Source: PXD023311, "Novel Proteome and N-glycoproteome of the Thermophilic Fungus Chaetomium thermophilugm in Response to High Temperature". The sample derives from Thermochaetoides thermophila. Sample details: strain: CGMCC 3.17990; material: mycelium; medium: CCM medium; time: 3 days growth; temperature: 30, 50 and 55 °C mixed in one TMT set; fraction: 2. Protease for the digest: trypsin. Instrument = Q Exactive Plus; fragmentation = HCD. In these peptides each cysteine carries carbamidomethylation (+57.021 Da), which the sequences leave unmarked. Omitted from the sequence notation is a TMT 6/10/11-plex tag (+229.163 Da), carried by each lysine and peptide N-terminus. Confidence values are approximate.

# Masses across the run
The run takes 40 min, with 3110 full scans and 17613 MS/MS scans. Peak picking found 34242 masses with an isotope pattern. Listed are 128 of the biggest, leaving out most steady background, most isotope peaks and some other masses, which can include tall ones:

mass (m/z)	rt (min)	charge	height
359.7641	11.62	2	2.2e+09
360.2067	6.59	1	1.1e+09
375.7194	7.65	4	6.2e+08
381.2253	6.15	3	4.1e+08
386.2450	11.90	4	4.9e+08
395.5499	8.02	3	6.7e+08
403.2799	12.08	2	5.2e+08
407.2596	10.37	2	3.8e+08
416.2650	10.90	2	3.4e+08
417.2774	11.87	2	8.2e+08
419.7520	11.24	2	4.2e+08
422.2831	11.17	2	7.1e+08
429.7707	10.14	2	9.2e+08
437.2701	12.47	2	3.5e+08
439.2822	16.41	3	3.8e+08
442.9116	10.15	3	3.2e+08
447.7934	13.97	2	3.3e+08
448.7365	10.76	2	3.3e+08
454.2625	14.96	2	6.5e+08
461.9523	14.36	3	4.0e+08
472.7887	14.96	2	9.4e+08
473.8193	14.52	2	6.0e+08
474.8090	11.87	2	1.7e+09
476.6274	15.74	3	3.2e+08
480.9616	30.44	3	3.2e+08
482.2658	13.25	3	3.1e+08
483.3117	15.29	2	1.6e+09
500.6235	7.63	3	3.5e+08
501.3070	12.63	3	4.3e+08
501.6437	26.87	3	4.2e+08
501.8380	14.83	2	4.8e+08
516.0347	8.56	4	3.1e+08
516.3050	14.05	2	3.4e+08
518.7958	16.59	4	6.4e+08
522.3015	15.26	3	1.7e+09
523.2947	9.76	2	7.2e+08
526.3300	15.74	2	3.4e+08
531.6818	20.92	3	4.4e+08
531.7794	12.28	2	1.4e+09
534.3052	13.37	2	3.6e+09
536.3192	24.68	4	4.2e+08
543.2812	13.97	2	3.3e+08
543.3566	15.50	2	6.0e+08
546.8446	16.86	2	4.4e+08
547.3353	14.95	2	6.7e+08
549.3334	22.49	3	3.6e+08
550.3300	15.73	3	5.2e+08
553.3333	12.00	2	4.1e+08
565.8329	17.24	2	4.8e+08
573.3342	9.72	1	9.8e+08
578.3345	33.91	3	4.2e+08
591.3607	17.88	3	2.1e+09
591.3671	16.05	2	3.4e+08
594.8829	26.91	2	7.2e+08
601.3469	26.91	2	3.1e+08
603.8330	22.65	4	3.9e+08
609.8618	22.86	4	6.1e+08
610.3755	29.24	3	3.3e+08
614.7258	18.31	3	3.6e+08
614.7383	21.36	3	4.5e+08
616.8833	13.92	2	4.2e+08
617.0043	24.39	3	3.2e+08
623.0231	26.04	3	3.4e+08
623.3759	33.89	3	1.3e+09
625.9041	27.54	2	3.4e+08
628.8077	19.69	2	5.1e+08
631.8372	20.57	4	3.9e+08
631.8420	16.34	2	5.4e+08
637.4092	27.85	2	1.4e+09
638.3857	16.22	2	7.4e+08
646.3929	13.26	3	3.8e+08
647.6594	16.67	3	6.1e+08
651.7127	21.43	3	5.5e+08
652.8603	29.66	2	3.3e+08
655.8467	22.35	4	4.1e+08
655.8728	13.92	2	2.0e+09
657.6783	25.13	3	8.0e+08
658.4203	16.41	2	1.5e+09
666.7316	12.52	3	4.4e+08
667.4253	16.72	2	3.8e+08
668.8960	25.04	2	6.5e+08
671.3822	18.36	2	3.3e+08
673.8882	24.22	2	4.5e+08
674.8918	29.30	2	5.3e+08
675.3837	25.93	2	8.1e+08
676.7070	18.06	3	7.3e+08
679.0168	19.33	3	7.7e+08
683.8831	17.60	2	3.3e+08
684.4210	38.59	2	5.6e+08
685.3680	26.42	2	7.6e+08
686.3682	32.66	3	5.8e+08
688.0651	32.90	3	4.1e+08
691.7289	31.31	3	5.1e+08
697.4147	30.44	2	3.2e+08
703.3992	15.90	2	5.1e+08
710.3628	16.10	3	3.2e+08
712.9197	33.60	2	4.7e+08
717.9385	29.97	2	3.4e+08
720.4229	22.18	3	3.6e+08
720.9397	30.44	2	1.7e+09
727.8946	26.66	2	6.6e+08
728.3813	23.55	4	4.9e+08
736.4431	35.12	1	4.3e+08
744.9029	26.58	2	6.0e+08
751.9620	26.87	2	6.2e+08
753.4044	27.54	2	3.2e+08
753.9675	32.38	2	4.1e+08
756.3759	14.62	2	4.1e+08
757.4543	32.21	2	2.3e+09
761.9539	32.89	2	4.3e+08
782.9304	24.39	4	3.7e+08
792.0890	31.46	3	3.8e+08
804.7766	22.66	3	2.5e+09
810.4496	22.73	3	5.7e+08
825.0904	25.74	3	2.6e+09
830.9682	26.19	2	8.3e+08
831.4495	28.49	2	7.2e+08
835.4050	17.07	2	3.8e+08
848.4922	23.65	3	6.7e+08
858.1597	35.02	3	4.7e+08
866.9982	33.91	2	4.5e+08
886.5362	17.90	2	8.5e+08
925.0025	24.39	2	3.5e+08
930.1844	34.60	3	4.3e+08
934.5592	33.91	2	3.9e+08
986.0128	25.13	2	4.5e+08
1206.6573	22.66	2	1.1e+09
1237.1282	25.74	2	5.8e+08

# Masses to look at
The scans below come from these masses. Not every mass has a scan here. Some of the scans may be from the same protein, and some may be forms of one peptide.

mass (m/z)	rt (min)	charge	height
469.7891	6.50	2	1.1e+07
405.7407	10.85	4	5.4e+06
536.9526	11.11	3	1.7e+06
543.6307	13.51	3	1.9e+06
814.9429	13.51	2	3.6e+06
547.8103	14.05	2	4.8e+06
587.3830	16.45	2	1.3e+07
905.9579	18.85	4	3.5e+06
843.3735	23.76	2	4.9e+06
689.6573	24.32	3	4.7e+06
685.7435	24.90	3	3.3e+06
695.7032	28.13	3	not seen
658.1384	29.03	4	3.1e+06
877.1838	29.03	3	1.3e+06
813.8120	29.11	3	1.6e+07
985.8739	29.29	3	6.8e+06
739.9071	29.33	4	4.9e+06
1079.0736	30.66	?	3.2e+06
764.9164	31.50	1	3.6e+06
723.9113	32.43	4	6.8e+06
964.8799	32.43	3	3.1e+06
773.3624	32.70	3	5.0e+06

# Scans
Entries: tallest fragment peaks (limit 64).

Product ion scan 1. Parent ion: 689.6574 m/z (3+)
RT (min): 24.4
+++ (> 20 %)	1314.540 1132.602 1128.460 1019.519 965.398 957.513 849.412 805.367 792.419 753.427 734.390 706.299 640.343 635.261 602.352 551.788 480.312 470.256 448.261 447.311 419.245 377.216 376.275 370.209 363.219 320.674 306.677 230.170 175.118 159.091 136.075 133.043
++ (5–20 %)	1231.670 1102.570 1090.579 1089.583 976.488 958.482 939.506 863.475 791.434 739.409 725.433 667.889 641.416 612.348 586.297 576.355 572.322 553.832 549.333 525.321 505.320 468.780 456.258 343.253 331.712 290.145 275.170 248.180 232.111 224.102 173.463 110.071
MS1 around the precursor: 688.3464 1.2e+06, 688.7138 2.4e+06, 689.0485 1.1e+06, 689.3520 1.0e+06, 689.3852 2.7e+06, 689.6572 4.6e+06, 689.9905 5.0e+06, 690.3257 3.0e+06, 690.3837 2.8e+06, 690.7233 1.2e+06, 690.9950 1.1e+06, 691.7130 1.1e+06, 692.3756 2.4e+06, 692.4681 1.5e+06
What it could be:
1. IHCIWYCVASEEDR [confident]
Source protein: G domain-containing protein (CTHT_0071850, G0SFR6, Chaetomium thermophilum)
Fragment assignments: Imm-H 110.071, Imm-C(cam) 133.043, Imm-Y 136.075, Imm-W 159.091, y(1) 175.118, tag ion 230.170, y(2) 290.145, b(3)++ 320.674, b(1) 343.253, b(4)++ 377.216, b(5)++ 470.256, b(2) 480.312, b(6)++ 551.788, a(3) 612.348, y(5) 635.261, b(3) 640.343, y(6) 706.299, a(4) 725.433, b(4) 753.427, y(7) 805.367, b(5) 939.506, y(8) 965.398, b(6) 1102.570, y(9) 1128.460, y(10) 1314.540

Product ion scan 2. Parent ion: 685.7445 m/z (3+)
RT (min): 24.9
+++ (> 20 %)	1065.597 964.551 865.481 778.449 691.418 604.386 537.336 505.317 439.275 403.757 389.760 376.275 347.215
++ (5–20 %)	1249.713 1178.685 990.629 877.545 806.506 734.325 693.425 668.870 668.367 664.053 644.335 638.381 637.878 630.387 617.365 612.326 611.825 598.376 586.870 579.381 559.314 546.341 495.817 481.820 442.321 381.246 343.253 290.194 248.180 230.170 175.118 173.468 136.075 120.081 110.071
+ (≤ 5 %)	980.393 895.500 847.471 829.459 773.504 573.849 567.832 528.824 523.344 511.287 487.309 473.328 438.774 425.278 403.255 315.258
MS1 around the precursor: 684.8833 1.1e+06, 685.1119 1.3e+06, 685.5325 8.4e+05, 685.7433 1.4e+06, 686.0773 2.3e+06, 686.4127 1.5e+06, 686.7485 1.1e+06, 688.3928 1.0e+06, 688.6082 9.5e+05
What it could be:
1. IVHNLAITVSSSVEK [confident]
Source protein: EDC4-like protein pdc1 beta-propeller domain-containing protein (CTHT_0007720, G0RYS4, Chaetomium thermophilum)
Fragment assignments: Imm-H 110.071, tag ion 230.170, b(3)++ 290.194, a(1) 315.258, b(1) 343.253, b(4)++ 347.215, y(1) 376.275, b(5)++ 403.757, b(6)++ 439.275, b(2) 442.321, y(2)-H2O 487.309, b(7)++ 495.817, y(2) 505.317, b(8)-H2O++ 537.336, b(8)++ 546.341, b(3) 579.381, b(9)-H2O++ 586.870, y(3) 604.386, b(10)-H2O++ 630.387, y(4) 691.418, b(4) 693.425, y(5) 778.449, b(5) 806.506, y(6)-H2O 847.471, y(6) 865.481, b(6) 877.545, y(7) 964.551, b(7) 990.629, y(8) 1065.597, y(9) 1178.685, y(10) 1249.713

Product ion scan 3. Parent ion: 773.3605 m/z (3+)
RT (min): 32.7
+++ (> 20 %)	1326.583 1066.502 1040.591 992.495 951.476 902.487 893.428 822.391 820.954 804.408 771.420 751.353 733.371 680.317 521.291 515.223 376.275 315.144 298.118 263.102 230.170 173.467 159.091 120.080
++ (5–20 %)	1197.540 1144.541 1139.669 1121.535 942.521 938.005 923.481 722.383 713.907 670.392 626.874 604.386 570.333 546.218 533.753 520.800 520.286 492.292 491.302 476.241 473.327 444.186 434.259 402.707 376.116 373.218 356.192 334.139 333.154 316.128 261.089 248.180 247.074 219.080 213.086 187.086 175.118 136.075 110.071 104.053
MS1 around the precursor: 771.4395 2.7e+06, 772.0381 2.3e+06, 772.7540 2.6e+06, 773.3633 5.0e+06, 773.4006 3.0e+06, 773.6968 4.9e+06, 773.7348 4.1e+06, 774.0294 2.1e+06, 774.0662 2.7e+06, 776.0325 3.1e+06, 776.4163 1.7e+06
What it could be:
1. GFSPDAFDMEVAAACFPTR [confident]
Source protein: Nucleoporin NUP82 (NUP82, G0S4F3, Chaetomium thermophilum)
Fragment assignments: Imm-M 104.053, Imm-F 120.080, y(1) 175.118, internal PD 213.086, internal DM-CO 219.080, tag ion 230.170, internal DM 247.074, internal ME 261.089, internal FD 263.102, internal DAF 334.139, y(3)-NH3 356.192, y(3) 373.218, internal DME 376.116, b(2) 434.259, y(4) 520.286, b(3) 521.291, internal PDAFD 546.218, y(5) 680.317, b(5) 733.371, y(6) 751.353, b(6) 804.408, y(7) 822.391, y(8) 893.428, a(7) 923.481, b(7) 951.476, y(9) 992.495, b(8) 1066.502, y(10) 1121.535, b(9) 1197.540, b(10) 1326.583

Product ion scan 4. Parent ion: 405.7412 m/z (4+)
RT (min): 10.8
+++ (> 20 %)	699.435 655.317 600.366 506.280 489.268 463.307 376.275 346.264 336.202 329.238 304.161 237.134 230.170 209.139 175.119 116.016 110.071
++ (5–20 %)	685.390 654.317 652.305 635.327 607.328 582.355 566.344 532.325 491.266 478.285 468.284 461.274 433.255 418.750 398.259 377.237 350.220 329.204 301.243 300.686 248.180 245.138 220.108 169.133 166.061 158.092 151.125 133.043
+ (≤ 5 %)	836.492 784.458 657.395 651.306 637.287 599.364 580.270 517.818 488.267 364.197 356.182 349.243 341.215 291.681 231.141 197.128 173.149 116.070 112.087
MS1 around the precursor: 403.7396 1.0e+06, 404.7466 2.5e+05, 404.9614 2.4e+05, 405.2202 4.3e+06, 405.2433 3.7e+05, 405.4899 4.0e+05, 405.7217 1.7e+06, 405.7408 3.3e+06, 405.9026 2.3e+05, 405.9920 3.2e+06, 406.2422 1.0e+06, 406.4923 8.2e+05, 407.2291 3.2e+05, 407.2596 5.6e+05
What it could be:
1. VCPVVHVHSK [confident]
Source protein: Uncharacterized protein (CTHT_0019290, G0S315, Chaetomium thermophilum)
Fragment assignments: Imm-H 110.071, Imm-C(cam) 133.043, internal PV-CO 169.133, internal PV 197.128, internal VH-CO 209.139, tag ion 230.170, internal VH 237.134, y(3)-H2O++ 291.681, y(3)++ 300.686, a(1) 301.243, b(1) 329.238, internal VVH 336.202, y(4)-H2O++ 341.215, y(4)++ 350.220, y(1) 376.275, y(5)++ 418.750, internal PVVH 433.255, a(2) 461.274, y(2) 463.307, y(6)++ 468.284, b(2) 489.268, y(7)++ 517.818, internal PVVHV 532.325, y(8)++ 566.344, y(3)-H2O 582.355, y(3) 600.366, a(4) 657.395, b(4) 685.390, y(4) 699.435, b(5) 784.458, y(5) 836.492

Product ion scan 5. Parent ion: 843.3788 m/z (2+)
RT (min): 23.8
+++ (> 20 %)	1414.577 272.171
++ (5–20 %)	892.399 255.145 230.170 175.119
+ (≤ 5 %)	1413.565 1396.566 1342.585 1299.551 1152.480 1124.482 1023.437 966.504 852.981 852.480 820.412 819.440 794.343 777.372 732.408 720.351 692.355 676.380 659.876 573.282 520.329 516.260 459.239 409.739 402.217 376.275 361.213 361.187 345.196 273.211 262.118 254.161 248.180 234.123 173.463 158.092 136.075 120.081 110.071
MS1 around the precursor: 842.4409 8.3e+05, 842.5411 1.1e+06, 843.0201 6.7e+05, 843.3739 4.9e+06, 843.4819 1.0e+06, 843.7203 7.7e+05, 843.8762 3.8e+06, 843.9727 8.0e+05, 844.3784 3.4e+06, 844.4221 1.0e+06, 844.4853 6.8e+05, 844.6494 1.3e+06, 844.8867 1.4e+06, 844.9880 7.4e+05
What it could be:
1. DGGGGFGDMEFDPR [probable]
Source protein: COP9 signalosome complex subunit 6 (CTHT_0037820, G0S874, Chaetomium thermophilum)
Fragment assignments: Imm-F 120.081, y(1)-NH3 158.092, y(1) 175.119, tag ion 230.170, y(2)-H2O 254.161, y(2)-NH3 255.145, internal GGF 262.118, y(2) 272.171, b(1) 345.196, b(2) 402.217, b(3) 459.239, b(4) 516.260, b(5) 573.282, a(6) 692.355, b(6) 720.351, b(7) 777.372, y(6) 794.343, b(8) 892.399, b(9) 1023.437, a(10) 1124.482, b(10) 1152.480, b(11) 1299.551, b(12)-H2O 1396.566, b(12) 1414.577

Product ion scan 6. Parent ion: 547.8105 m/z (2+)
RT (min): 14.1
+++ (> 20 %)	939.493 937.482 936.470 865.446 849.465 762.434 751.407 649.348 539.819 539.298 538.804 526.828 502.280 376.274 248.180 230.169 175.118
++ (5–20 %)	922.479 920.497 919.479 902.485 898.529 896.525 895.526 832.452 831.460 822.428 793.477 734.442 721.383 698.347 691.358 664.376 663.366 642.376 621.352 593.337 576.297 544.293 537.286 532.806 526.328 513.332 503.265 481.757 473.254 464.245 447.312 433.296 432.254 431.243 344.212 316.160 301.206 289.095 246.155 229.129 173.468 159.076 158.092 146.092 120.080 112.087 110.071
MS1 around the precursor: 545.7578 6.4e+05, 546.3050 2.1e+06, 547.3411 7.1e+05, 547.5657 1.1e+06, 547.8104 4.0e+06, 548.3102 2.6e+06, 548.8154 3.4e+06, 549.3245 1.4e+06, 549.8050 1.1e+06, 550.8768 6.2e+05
What it could be:
1. NSAFISAR [confident]
Source protein: G domain-containing protein (CTHT_0071850, G0SFR6, Chaetomium thermophilum)
Fragment assignments: Imm-R-NH3 112.087, Imm-F 120.080, y(1)-NH3 158.092, y(1) 175.118, y(2)-NH3 229.129, tag ion 230.169, y(2) 246.155, y(3)-NH3 316.160, b(1) 344.212, b(2) 431.243, b(3) 502.280, parent-H2O++ 538.804, parent-NH3++ 539.298, y(5) 593.337, a(4) 621.352, b(4) 649.348, y(6) 664.376, a(5) 734.442, y(7) 751.407, b(5) 762.434, b(6)-H2O 831.460, b(6) 849.465, b(7)-H2O 902.485, b(7) 920.497

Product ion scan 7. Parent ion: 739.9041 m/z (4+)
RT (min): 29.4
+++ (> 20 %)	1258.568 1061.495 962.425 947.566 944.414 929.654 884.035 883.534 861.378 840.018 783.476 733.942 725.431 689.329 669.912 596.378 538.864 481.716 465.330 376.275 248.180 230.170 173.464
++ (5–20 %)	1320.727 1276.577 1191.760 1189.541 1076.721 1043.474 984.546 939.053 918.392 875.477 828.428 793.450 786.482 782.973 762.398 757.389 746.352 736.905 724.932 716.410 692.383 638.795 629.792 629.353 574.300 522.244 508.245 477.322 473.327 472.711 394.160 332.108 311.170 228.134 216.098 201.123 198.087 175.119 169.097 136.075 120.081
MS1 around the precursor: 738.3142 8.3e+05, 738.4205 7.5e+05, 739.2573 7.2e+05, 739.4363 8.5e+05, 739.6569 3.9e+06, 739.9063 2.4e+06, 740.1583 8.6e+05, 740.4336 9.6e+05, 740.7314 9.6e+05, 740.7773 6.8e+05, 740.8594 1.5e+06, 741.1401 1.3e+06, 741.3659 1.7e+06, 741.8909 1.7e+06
What it could be:
1. ESQDGDTVQSIVQFDFPVKK as its M+2 isotope [confident]
Source protein: Nucleoporin POM152 (POM152, G0SB44, Chaetomium thermophilum)
Fragment assignments: Imm-F 120.081, internal SQ-H2O 198.087, internal TV 201.123, internal SQ 216.098, internal VQ 228.134, tag ion 230.170, y(1) 376.275, y(4)++ 465.330, y(5)++ 538.864, b(3) 574.300, y(6)++ 596.378, y(7)++ 669.912, b(4) 689.329, y(8)-H2O++ 724.932, y(8)-NH3++ 725.431, y(8)++ 733.942, b(5) 746.352, y(9)++ 783.476, y(10)++ 840.018, b(6) 861.378, y(11)++ 883.534, y(11)++ isotope 884.035, y(4) 929.654, y(12)-NH3++ 939.053, b(7)-H2O 944.414, y(12)++ 947.566, b(7) 962.425, b(8)-H2O 1043.474, b(8) 1061.495, y(5) 1076.721, b(10)-H2O 1258.568, b(10) 1276.577

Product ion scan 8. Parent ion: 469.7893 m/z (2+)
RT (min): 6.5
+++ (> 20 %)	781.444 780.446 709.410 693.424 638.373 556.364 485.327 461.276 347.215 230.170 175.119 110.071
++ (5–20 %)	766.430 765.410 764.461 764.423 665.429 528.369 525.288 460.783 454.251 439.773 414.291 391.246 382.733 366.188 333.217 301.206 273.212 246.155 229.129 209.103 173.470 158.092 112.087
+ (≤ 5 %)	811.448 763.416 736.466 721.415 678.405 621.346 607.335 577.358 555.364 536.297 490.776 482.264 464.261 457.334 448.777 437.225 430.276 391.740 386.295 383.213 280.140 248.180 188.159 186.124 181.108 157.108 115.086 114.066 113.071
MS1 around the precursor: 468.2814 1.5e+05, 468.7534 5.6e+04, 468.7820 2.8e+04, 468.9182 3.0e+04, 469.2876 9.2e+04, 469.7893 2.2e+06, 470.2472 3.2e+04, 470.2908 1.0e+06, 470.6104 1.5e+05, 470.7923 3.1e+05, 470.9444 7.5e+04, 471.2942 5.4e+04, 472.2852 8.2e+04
What it could be:
1. ALAAHAR [confident]
Source protein: Methyltransferase-like protein (CTHT_0004390, G0RZV9, Chaetomium thermophilum)
Fragment assignments: Imm-H 110.071, Imm-R-NH3 112.087, y(1)-H2O 157.108, y(1)-NH3 158.092, y(1) 175.119, internal AH-CO 181.108, internal AH 209.103, y(2)-NH3 229.129, tag ion 230.170, y(2) 246.155, a(1) 273.212, internal AAH 280.140, b(1) 301.206, b(5)++ 347.215, y(3)-NH3 366.188, b(6)++ 382.733, y(3) 383.213, a(2) 386.295, b(2) 414.291, y(4)-NH3 437.225, y(4) 454.251, a(3) 457.334, parent-H2O++ 460.783, parent-NH3++ 461.276, b(3) 485.327, y(5) 525.288, a(4) 528.369, b(4) 556.364, y(6)-NH3 621.346, y(6) 638.373, a(5) 665.429, b(5) 693.424, a(6) 736.466, b(6) 764.461

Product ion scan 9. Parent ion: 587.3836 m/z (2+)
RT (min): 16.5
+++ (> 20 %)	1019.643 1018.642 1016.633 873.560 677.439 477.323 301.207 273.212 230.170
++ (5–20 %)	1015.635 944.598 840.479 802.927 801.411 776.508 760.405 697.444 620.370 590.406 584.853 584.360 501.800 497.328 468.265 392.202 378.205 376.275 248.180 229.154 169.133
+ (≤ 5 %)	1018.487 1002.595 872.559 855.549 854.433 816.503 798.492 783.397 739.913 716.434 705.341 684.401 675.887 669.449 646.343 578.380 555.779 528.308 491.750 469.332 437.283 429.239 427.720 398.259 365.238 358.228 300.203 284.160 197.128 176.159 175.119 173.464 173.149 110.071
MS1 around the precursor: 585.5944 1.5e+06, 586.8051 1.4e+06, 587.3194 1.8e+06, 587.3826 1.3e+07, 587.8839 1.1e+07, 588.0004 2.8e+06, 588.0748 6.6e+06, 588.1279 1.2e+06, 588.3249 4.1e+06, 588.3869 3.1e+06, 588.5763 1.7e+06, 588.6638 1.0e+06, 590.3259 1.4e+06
What it could be:
1. APVSITK [confident]
Source protein: Nucleoporin POM152 (POM152, G0SB44, Chaetomium thermophilum)
Fragment assignments: internal PV-CO 169.133, internal PV 197.128, tag ion 230.170, a(1) 273.212, internal PVS 284.160, b(1) 301.207, y(1) 376.275, b(2) 398.259, y(6)++ 437.283, a(3) 469.332, y(2) 477.323, b(3) 497.328, parent-H2O++ 578.380, b(4) 584.360, y(3) 590.406, a(5) 669.449, y(4) 677.439, b(5) 697.444, y(5) 776.508, b(6) 798.492, y(6)-H2O 855.549, y(6) 873.560

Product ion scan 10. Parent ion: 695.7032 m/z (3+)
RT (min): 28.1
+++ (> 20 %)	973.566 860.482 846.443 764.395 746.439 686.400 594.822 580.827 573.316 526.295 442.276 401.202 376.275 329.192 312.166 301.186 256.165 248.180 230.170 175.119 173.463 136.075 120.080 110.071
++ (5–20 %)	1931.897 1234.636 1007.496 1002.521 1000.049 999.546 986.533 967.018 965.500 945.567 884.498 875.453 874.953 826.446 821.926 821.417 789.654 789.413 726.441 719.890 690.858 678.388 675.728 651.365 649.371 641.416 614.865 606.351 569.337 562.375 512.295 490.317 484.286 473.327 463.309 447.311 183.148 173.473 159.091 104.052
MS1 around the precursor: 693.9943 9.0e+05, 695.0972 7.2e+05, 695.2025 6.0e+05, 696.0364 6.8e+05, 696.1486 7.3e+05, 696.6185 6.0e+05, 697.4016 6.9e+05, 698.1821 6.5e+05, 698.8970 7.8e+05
What it could be: not identified

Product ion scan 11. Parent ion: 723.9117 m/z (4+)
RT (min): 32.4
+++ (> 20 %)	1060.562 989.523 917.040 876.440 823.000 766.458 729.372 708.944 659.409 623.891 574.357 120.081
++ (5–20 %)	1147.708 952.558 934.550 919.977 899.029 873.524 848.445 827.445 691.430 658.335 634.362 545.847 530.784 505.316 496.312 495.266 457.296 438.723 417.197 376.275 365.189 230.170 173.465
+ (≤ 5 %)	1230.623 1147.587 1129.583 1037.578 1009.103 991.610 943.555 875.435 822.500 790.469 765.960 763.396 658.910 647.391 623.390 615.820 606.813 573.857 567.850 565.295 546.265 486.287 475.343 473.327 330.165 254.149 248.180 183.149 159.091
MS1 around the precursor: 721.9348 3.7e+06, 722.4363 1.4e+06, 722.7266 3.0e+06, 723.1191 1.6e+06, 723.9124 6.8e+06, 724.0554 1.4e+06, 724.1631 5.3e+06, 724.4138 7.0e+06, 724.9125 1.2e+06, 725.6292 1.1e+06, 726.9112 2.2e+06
What it could be:
1. QQGDAFLASTLDVAVGVKEEK [confident]
Source protein: EDC4-like protein pdc1 beta-propeller domain-containing protein (CTHT_0007720, G0RYS4, Chaetomium thermophilum)
Fragment assignments: Imm-F 120.081, tag ion 230.170, internal TLD 330.165, y(1) 376.275, internal STLD 417.197, b(2) 486.287, y(4)++ 496.312, y(2) 505.316, y(5)++ 545.847, y(6)++ 574.357, y(7)++ 623.891, y(3) 634.362, b(4) 658.335, y(8)++ 659.409, y(9)++ 708.944, b(5) 729.372, y(10)++ 766.458, y(11)++ 823.000, a(6) 848.445, y(12)++ 873.524, b(6) 876.440, y(13)++ 917.040, y(14)-H2O++ 943.555, y(14)++ 952.558, b(7) 989.523, y(4) 991.610, y(15)++ 1009.103, b(8) 1060.562, b(9)-H2O 1129.583, b(9) 1147.587, y(6) 1147.708, b(10)-H2O 1230.623

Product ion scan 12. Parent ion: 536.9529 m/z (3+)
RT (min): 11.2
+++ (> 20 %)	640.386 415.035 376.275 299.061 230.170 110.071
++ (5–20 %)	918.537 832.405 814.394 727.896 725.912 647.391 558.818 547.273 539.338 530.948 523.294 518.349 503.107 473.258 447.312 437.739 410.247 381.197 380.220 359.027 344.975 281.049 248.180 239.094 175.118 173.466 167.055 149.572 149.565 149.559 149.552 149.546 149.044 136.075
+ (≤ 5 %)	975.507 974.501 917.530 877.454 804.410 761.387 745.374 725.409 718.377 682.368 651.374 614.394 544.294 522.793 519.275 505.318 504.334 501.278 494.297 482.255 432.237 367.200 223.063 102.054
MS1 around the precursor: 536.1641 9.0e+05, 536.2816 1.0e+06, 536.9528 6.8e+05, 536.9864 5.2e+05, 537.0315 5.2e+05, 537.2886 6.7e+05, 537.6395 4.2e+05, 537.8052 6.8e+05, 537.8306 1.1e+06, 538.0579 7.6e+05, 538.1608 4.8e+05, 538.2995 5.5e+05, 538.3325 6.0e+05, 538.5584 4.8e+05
What it could be:
1. GMEPTSHTYK [confident]
Source protein: Tetratricopeptide repeat domain-containing protein (CTHT_0031070, G0S484, Chaetomium thermophilum)
Fragment assignments: Imm-E 102.054, Imm-H 110.071, Imm-Y 136.075, tag ion 230.170, y(1) 376.275, y(4)-H2O++ 380.220, a(3) 519.275, parent-H2O+++ 530.948, y(2) 539.338, b(3) 547.273, y(3) 640.386, b(5) 745.374, a(6) 804.410, b(6)-H2O 814.394, b(6) 832.405

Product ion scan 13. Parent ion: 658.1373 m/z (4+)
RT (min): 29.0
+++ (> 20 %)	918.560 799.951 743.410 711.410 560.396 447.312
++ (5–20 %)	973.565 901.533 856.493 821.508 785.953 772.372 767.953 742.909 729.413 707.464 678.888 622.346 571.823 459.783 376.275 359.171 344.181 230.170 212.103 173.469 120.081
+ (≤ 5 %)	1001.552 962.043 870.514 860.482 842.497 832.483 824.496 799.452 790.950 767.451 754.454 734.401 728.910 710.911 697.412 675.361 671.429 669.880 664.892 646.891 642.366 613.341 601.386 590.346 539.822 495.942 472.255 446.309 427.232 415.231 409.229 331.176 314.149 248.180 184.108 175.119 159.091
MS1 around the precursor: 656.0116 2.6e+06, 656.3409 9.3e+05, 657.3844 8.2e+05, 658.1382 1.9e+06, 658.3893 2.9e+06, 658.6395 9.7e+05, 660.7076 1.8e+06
What it could be:
1. KM(ox)HGVDTLEILPNFLAK [confident]
Source protein: G domain-containing protein (CTHT_0071850, G0SFR6, Chaetomium thermophilum)
Fragment assignments: Imm-F 120.081, internal PN-CO 184.108, internal PN 212.103, tag ion 230.170, internal TLE 344.181, internal PNF 359.171, y(1) 376.275, b(7)+++ 415.231, y(2) 447.312, y(6)++ 459.783, internal LPNF 472.255, b(9)+++ 495.942, y(3) 560.396, b(6)++ 571.823, b(7)-H2O++ 613.341, b(7)++ 622.346, b(8)-H2O++ 669.880, b(8)++ 678.888, y(4) 707.464, b(9)-H2O++ 734.401, b(9)++ 743.410, b(10)-H2O++ 790.950, b(10)++ 799.951, y(5) 821.508, y(13)-H2O++ 842.497, b(11)++ 856.493, y(6)-NH3 901.533, y(6) 918.560, b(13)++ 962.043

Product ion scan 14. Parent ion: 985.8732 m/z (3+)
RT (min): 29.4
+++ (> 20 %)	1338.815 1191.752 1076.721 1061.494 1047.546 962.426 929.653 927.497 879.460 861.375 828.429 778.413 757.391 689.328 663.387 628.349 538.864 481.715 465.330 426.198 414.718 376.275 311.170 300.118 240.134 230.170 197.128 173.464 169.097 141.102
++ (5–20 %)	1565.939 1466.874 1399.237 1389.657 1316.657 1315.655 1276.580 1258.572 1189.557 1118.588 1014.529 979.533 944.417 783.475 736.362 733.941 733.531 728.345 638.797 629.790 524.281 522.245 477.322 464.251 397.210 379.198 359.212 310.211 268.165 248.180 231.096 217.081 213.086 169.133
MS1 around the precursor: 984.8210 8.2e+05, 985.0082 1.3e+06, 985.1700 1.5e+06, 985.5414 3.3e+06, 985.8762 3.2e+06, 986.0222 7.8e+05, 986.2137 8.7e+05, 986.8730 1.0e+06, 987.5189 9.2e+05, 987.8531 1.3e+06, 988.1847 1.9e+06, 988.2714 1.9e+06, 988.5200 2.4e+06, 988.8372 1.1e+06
What it could be:
1. ESQDGDTVQSIVQFDFPVKK as its M+1 isotope [confident]
Source protein: Nucleoporin POM152 (POM152, G0SB44, Chaetomium thermophilum)
Fragment assignments: tag ion 230.170, b(1) 359.212, y(1) 376.275, y(4)++ 465.330, y(5)++ 538.864, b(4) 689.328, b(5)-H2O 728.345, y(2) 733.531, y(8)++ 733.941, y(9)++ 783.475, b(6) 861.375, y(4) 929.653, b(7)-H2O 944.417, b(7) 962.426, parent-H2O+++ 979.533, b(8) 1061.494, y(5) 1076.721, b(9) 1189.557, y(6) 1191.752, b(10)-H2O 1258.572, b(10) 1276.580, y(7) 1338.815, b(11) 1389.657, y(8) 1466.874, y(9) 1565.939

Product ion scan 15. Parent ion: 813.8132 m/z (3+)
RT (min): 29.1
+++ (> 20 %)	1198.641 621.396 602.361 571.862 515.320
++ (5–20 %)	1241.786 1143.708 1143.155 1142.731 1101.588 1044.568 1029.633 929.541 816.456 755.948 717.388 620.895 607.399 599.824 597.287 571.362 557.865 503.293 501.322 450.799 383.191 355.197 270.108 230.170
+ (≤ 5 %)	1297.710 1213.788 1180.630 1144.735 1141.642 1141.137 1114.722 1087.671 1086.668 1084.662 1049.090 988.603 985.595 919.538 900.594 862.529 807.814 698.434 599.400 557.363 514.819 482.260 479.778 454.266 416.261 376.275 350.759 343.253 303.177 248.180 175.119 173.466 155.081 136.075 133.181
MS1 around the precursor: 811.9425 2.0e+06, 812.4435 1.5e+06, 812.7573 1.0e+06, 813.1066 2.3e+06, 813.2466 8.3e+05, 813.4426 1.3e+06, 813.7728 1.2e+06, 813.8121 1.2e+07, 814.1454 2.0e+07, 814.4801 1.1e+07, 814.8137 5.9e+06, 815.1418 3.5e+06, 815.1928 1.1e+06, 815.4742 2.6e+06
What it could be:
1. IKAEELVPGDIVDVSIGAR [confident]
Source protein: Calcium-transporting ATPase (CTHT_0054200, G0SBN4, Chaetomium thermophilum)
Fragment assignments: internal PG 155.081, y(1) 175.119, tag ion 230.170, internal PGD 270.108, y(3) 303.177, b(1) 343.253, b(2)++ 350.759, internal PGDI 383.191, y(4) 416.261, b(4)++ 450.799, internal PGDIV 482.260, y(5) 503.293, b(5)++ 515.320, b(6)++ 571.862, internal PGDIVD 597.287, y(12)++ 599.824, y(6) 602.361, b(7)++ 621.396, b(9)++ 698.434, y(7) 717.388, b(10)++ 755.948, parent-H2O+++ 807.814, y(8) 816.456, b(4) 900.594, b(13)++ 919.538, y(9) 929.541, b(5) 1029.633, y(10) 1044.568, y(18)++ 1049.090, y(11) 1101.588, y(12)-H2O 1180.630, y(12) 1198.641, a(7) 1213.788, b(7) 1241.786, y(13) 1297.710

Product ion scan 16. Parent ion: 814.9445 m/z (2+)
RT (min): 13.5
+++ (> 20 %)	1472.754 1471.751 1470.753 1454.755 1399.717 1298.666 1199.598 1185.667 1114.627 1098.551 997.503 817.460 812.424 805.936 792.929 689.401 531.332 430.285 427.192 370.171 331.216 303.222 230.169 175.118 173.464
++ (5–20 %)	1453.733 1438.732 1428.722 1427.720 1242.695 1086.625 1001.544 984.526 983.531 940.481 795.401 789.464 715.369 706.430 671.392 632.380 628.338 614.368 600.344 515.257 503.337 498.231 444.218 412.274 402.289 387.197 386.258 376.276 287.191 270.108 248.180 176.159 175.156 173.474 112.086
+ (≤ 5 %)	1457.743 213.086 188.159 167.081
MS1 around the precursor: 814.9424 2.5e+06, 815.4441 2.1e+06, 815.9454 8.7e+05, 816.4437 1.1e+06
What it could be:
1. TVTTGQPSLAGPDR [confident]
Source protein: Grh/CP2 DB domain-containing protein (CTHT_0017400, G0S2J0, Chaetomium thermophilum)
Fragment assignments: Imm-R-NH3 112.086, y(1) 175.118, internal PD 213.086, tag ion 230.169, internal GPD 270.108, a(1) 303.222, b(1) 331.216, y(3)-NH3 370.171, y(3) 387.197, a(2) 402.289, b(2)-H2O 412.274, y(4)-NH3 427.192, b(2) 430.285, y(4) 444.218, y(5)-NH3 498.231, a(3) 503.337, y(5) 515.257, b(3) 531.332, b(4)-H2O 614.368, y(6) 628.338, b(4) 632.380, b(5)-H2O 671.392, b(5) 689.401, y(7) 715.369, a(6) 789.464, y(8)-NH3 795.401, parent-H2O++ 805.936, y(8) 812.424, b(6) 817.460, y(9) 940.481, b(8)-H2O 983.531, b(8)-NH3 984.526, y(10) 997.503, b(8) 1001.544, a(9) 1086.625, y(11) 1098.551, b(9) 1114.627, b(10) 1185.667, y(12) 1199.598, b(11) 1242.695, y(13) 1298.666, b(13) 1454.755

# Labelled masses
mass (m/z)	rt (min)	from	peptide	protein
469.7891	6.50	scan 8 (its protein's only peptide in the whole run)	ALAAHAR	Methyltransferase-like protein (G0RZV9) (rests on one peptide)
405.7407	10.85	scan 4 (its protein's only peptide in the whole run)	VCPVVHVHSK	Uncharacterized protein (G0S315) (rests on one peptide)
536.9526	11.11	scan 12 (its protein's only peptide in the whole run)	GMEPTSHTYK	Tetratricopeptide repeat domain-containing protein (G0S484) (rests on one peptide)
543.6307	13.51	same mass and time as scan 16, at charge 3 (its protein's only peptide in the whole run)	TVTTGQPSLAGPDR	Grh/CP2 DB domain-containing protein (G0S2J0) (rests on one peptide)
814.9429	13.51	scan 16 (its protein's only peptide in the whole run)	TVTTGQPSLAGPDR	Grh/CP2 DB domain-containing protein (G0S2J0) (rests on one peptide)
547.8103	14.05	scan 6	NSAFISAR	G domain-containing protein (G0SFR6)
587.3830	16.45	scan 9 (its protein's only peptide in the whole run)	APVSITK	POM152 (rests on one peptide)
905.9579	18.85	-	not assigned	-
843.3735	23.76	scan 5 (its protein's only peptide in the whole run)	DGGGGFGDMEFDPR	COP9 signalosome complex subunit 6 (G0S874) (rests on one peptide)
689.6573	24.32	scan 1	IHCIWYCVASEEDR	G domain-containing protein (G0SFR6)
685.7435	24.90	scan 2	IVHNLAITVSSSVEK	EDC4-like protein pdc1 beta-propeller domain-containing protein (G0RYS4)
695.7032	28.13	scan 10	not assigned	-
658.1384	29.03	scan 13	KM(ox)HGVDTLEILPNFLAK	G domain-containing protein (G0SFR6)
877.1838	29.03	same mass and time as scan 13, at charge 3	KM(ox)HGVDTLEILPNFLAK	G domain-containing protein (G0SFR6)
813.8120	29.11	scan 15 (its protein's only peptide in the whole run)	IKAEELVPGDIVDVSIGAR	Calcium-transporting ATPase (G0SBN4) (rests on one peptide)
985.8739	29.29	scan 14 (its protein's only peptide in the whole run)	ESQDGDTVQSIVQFDFPVKK as its M+1 isotope	POM152 (rests on one peptide)
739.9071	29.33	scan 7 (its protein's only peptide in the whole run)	ESQDGDTVQSIVQFDFPVKK as its M+2 isotope	POM152 (rests on one peptide)
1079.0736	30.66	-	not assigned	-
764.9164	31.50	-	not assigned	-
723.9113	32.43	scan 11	QQGDAFLASTLDVAVGVKEEK	EDC4-like protein pdc1 beta-propeller domain-containing protein (G0RYS4)
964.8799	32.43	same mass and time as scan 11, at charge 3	QQGDAFLASTLDVAVGVKEEK	EDC4-like protein pdc1 beta-propeller domain-containing protein (G0RYS4)
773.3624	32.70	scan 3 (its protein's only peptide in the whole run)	GFSPDAFDMEVAAACFPTR	NUP82 (rests on one peptide)

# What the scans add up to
- Scans 1, 6 and 13: 3 peptides of G domain-containing protein (CTHT_0071850, G0SFR6, Chaetomium thermophilum). These scans cover residues 114-127, 253-260 and 279-295 of its 521 residues.
- Scans 2 and 11: 2 peptides of EDC4-like protein pdc1 beta-propeller domain-containing protein (CTHT_0007720, G0RYS4, Chaetomium thermophilum). These scans cover residues 479-499 and 1301-1315 of its 1659 residues.
- Scans 7, 9 and 14: 2 peptides of Nucleoporin POM152 (POM152, G0SB44, Chaetomium thermophilum). These scans cover residues 263-282 and 1151-1157 of its 1270 residues.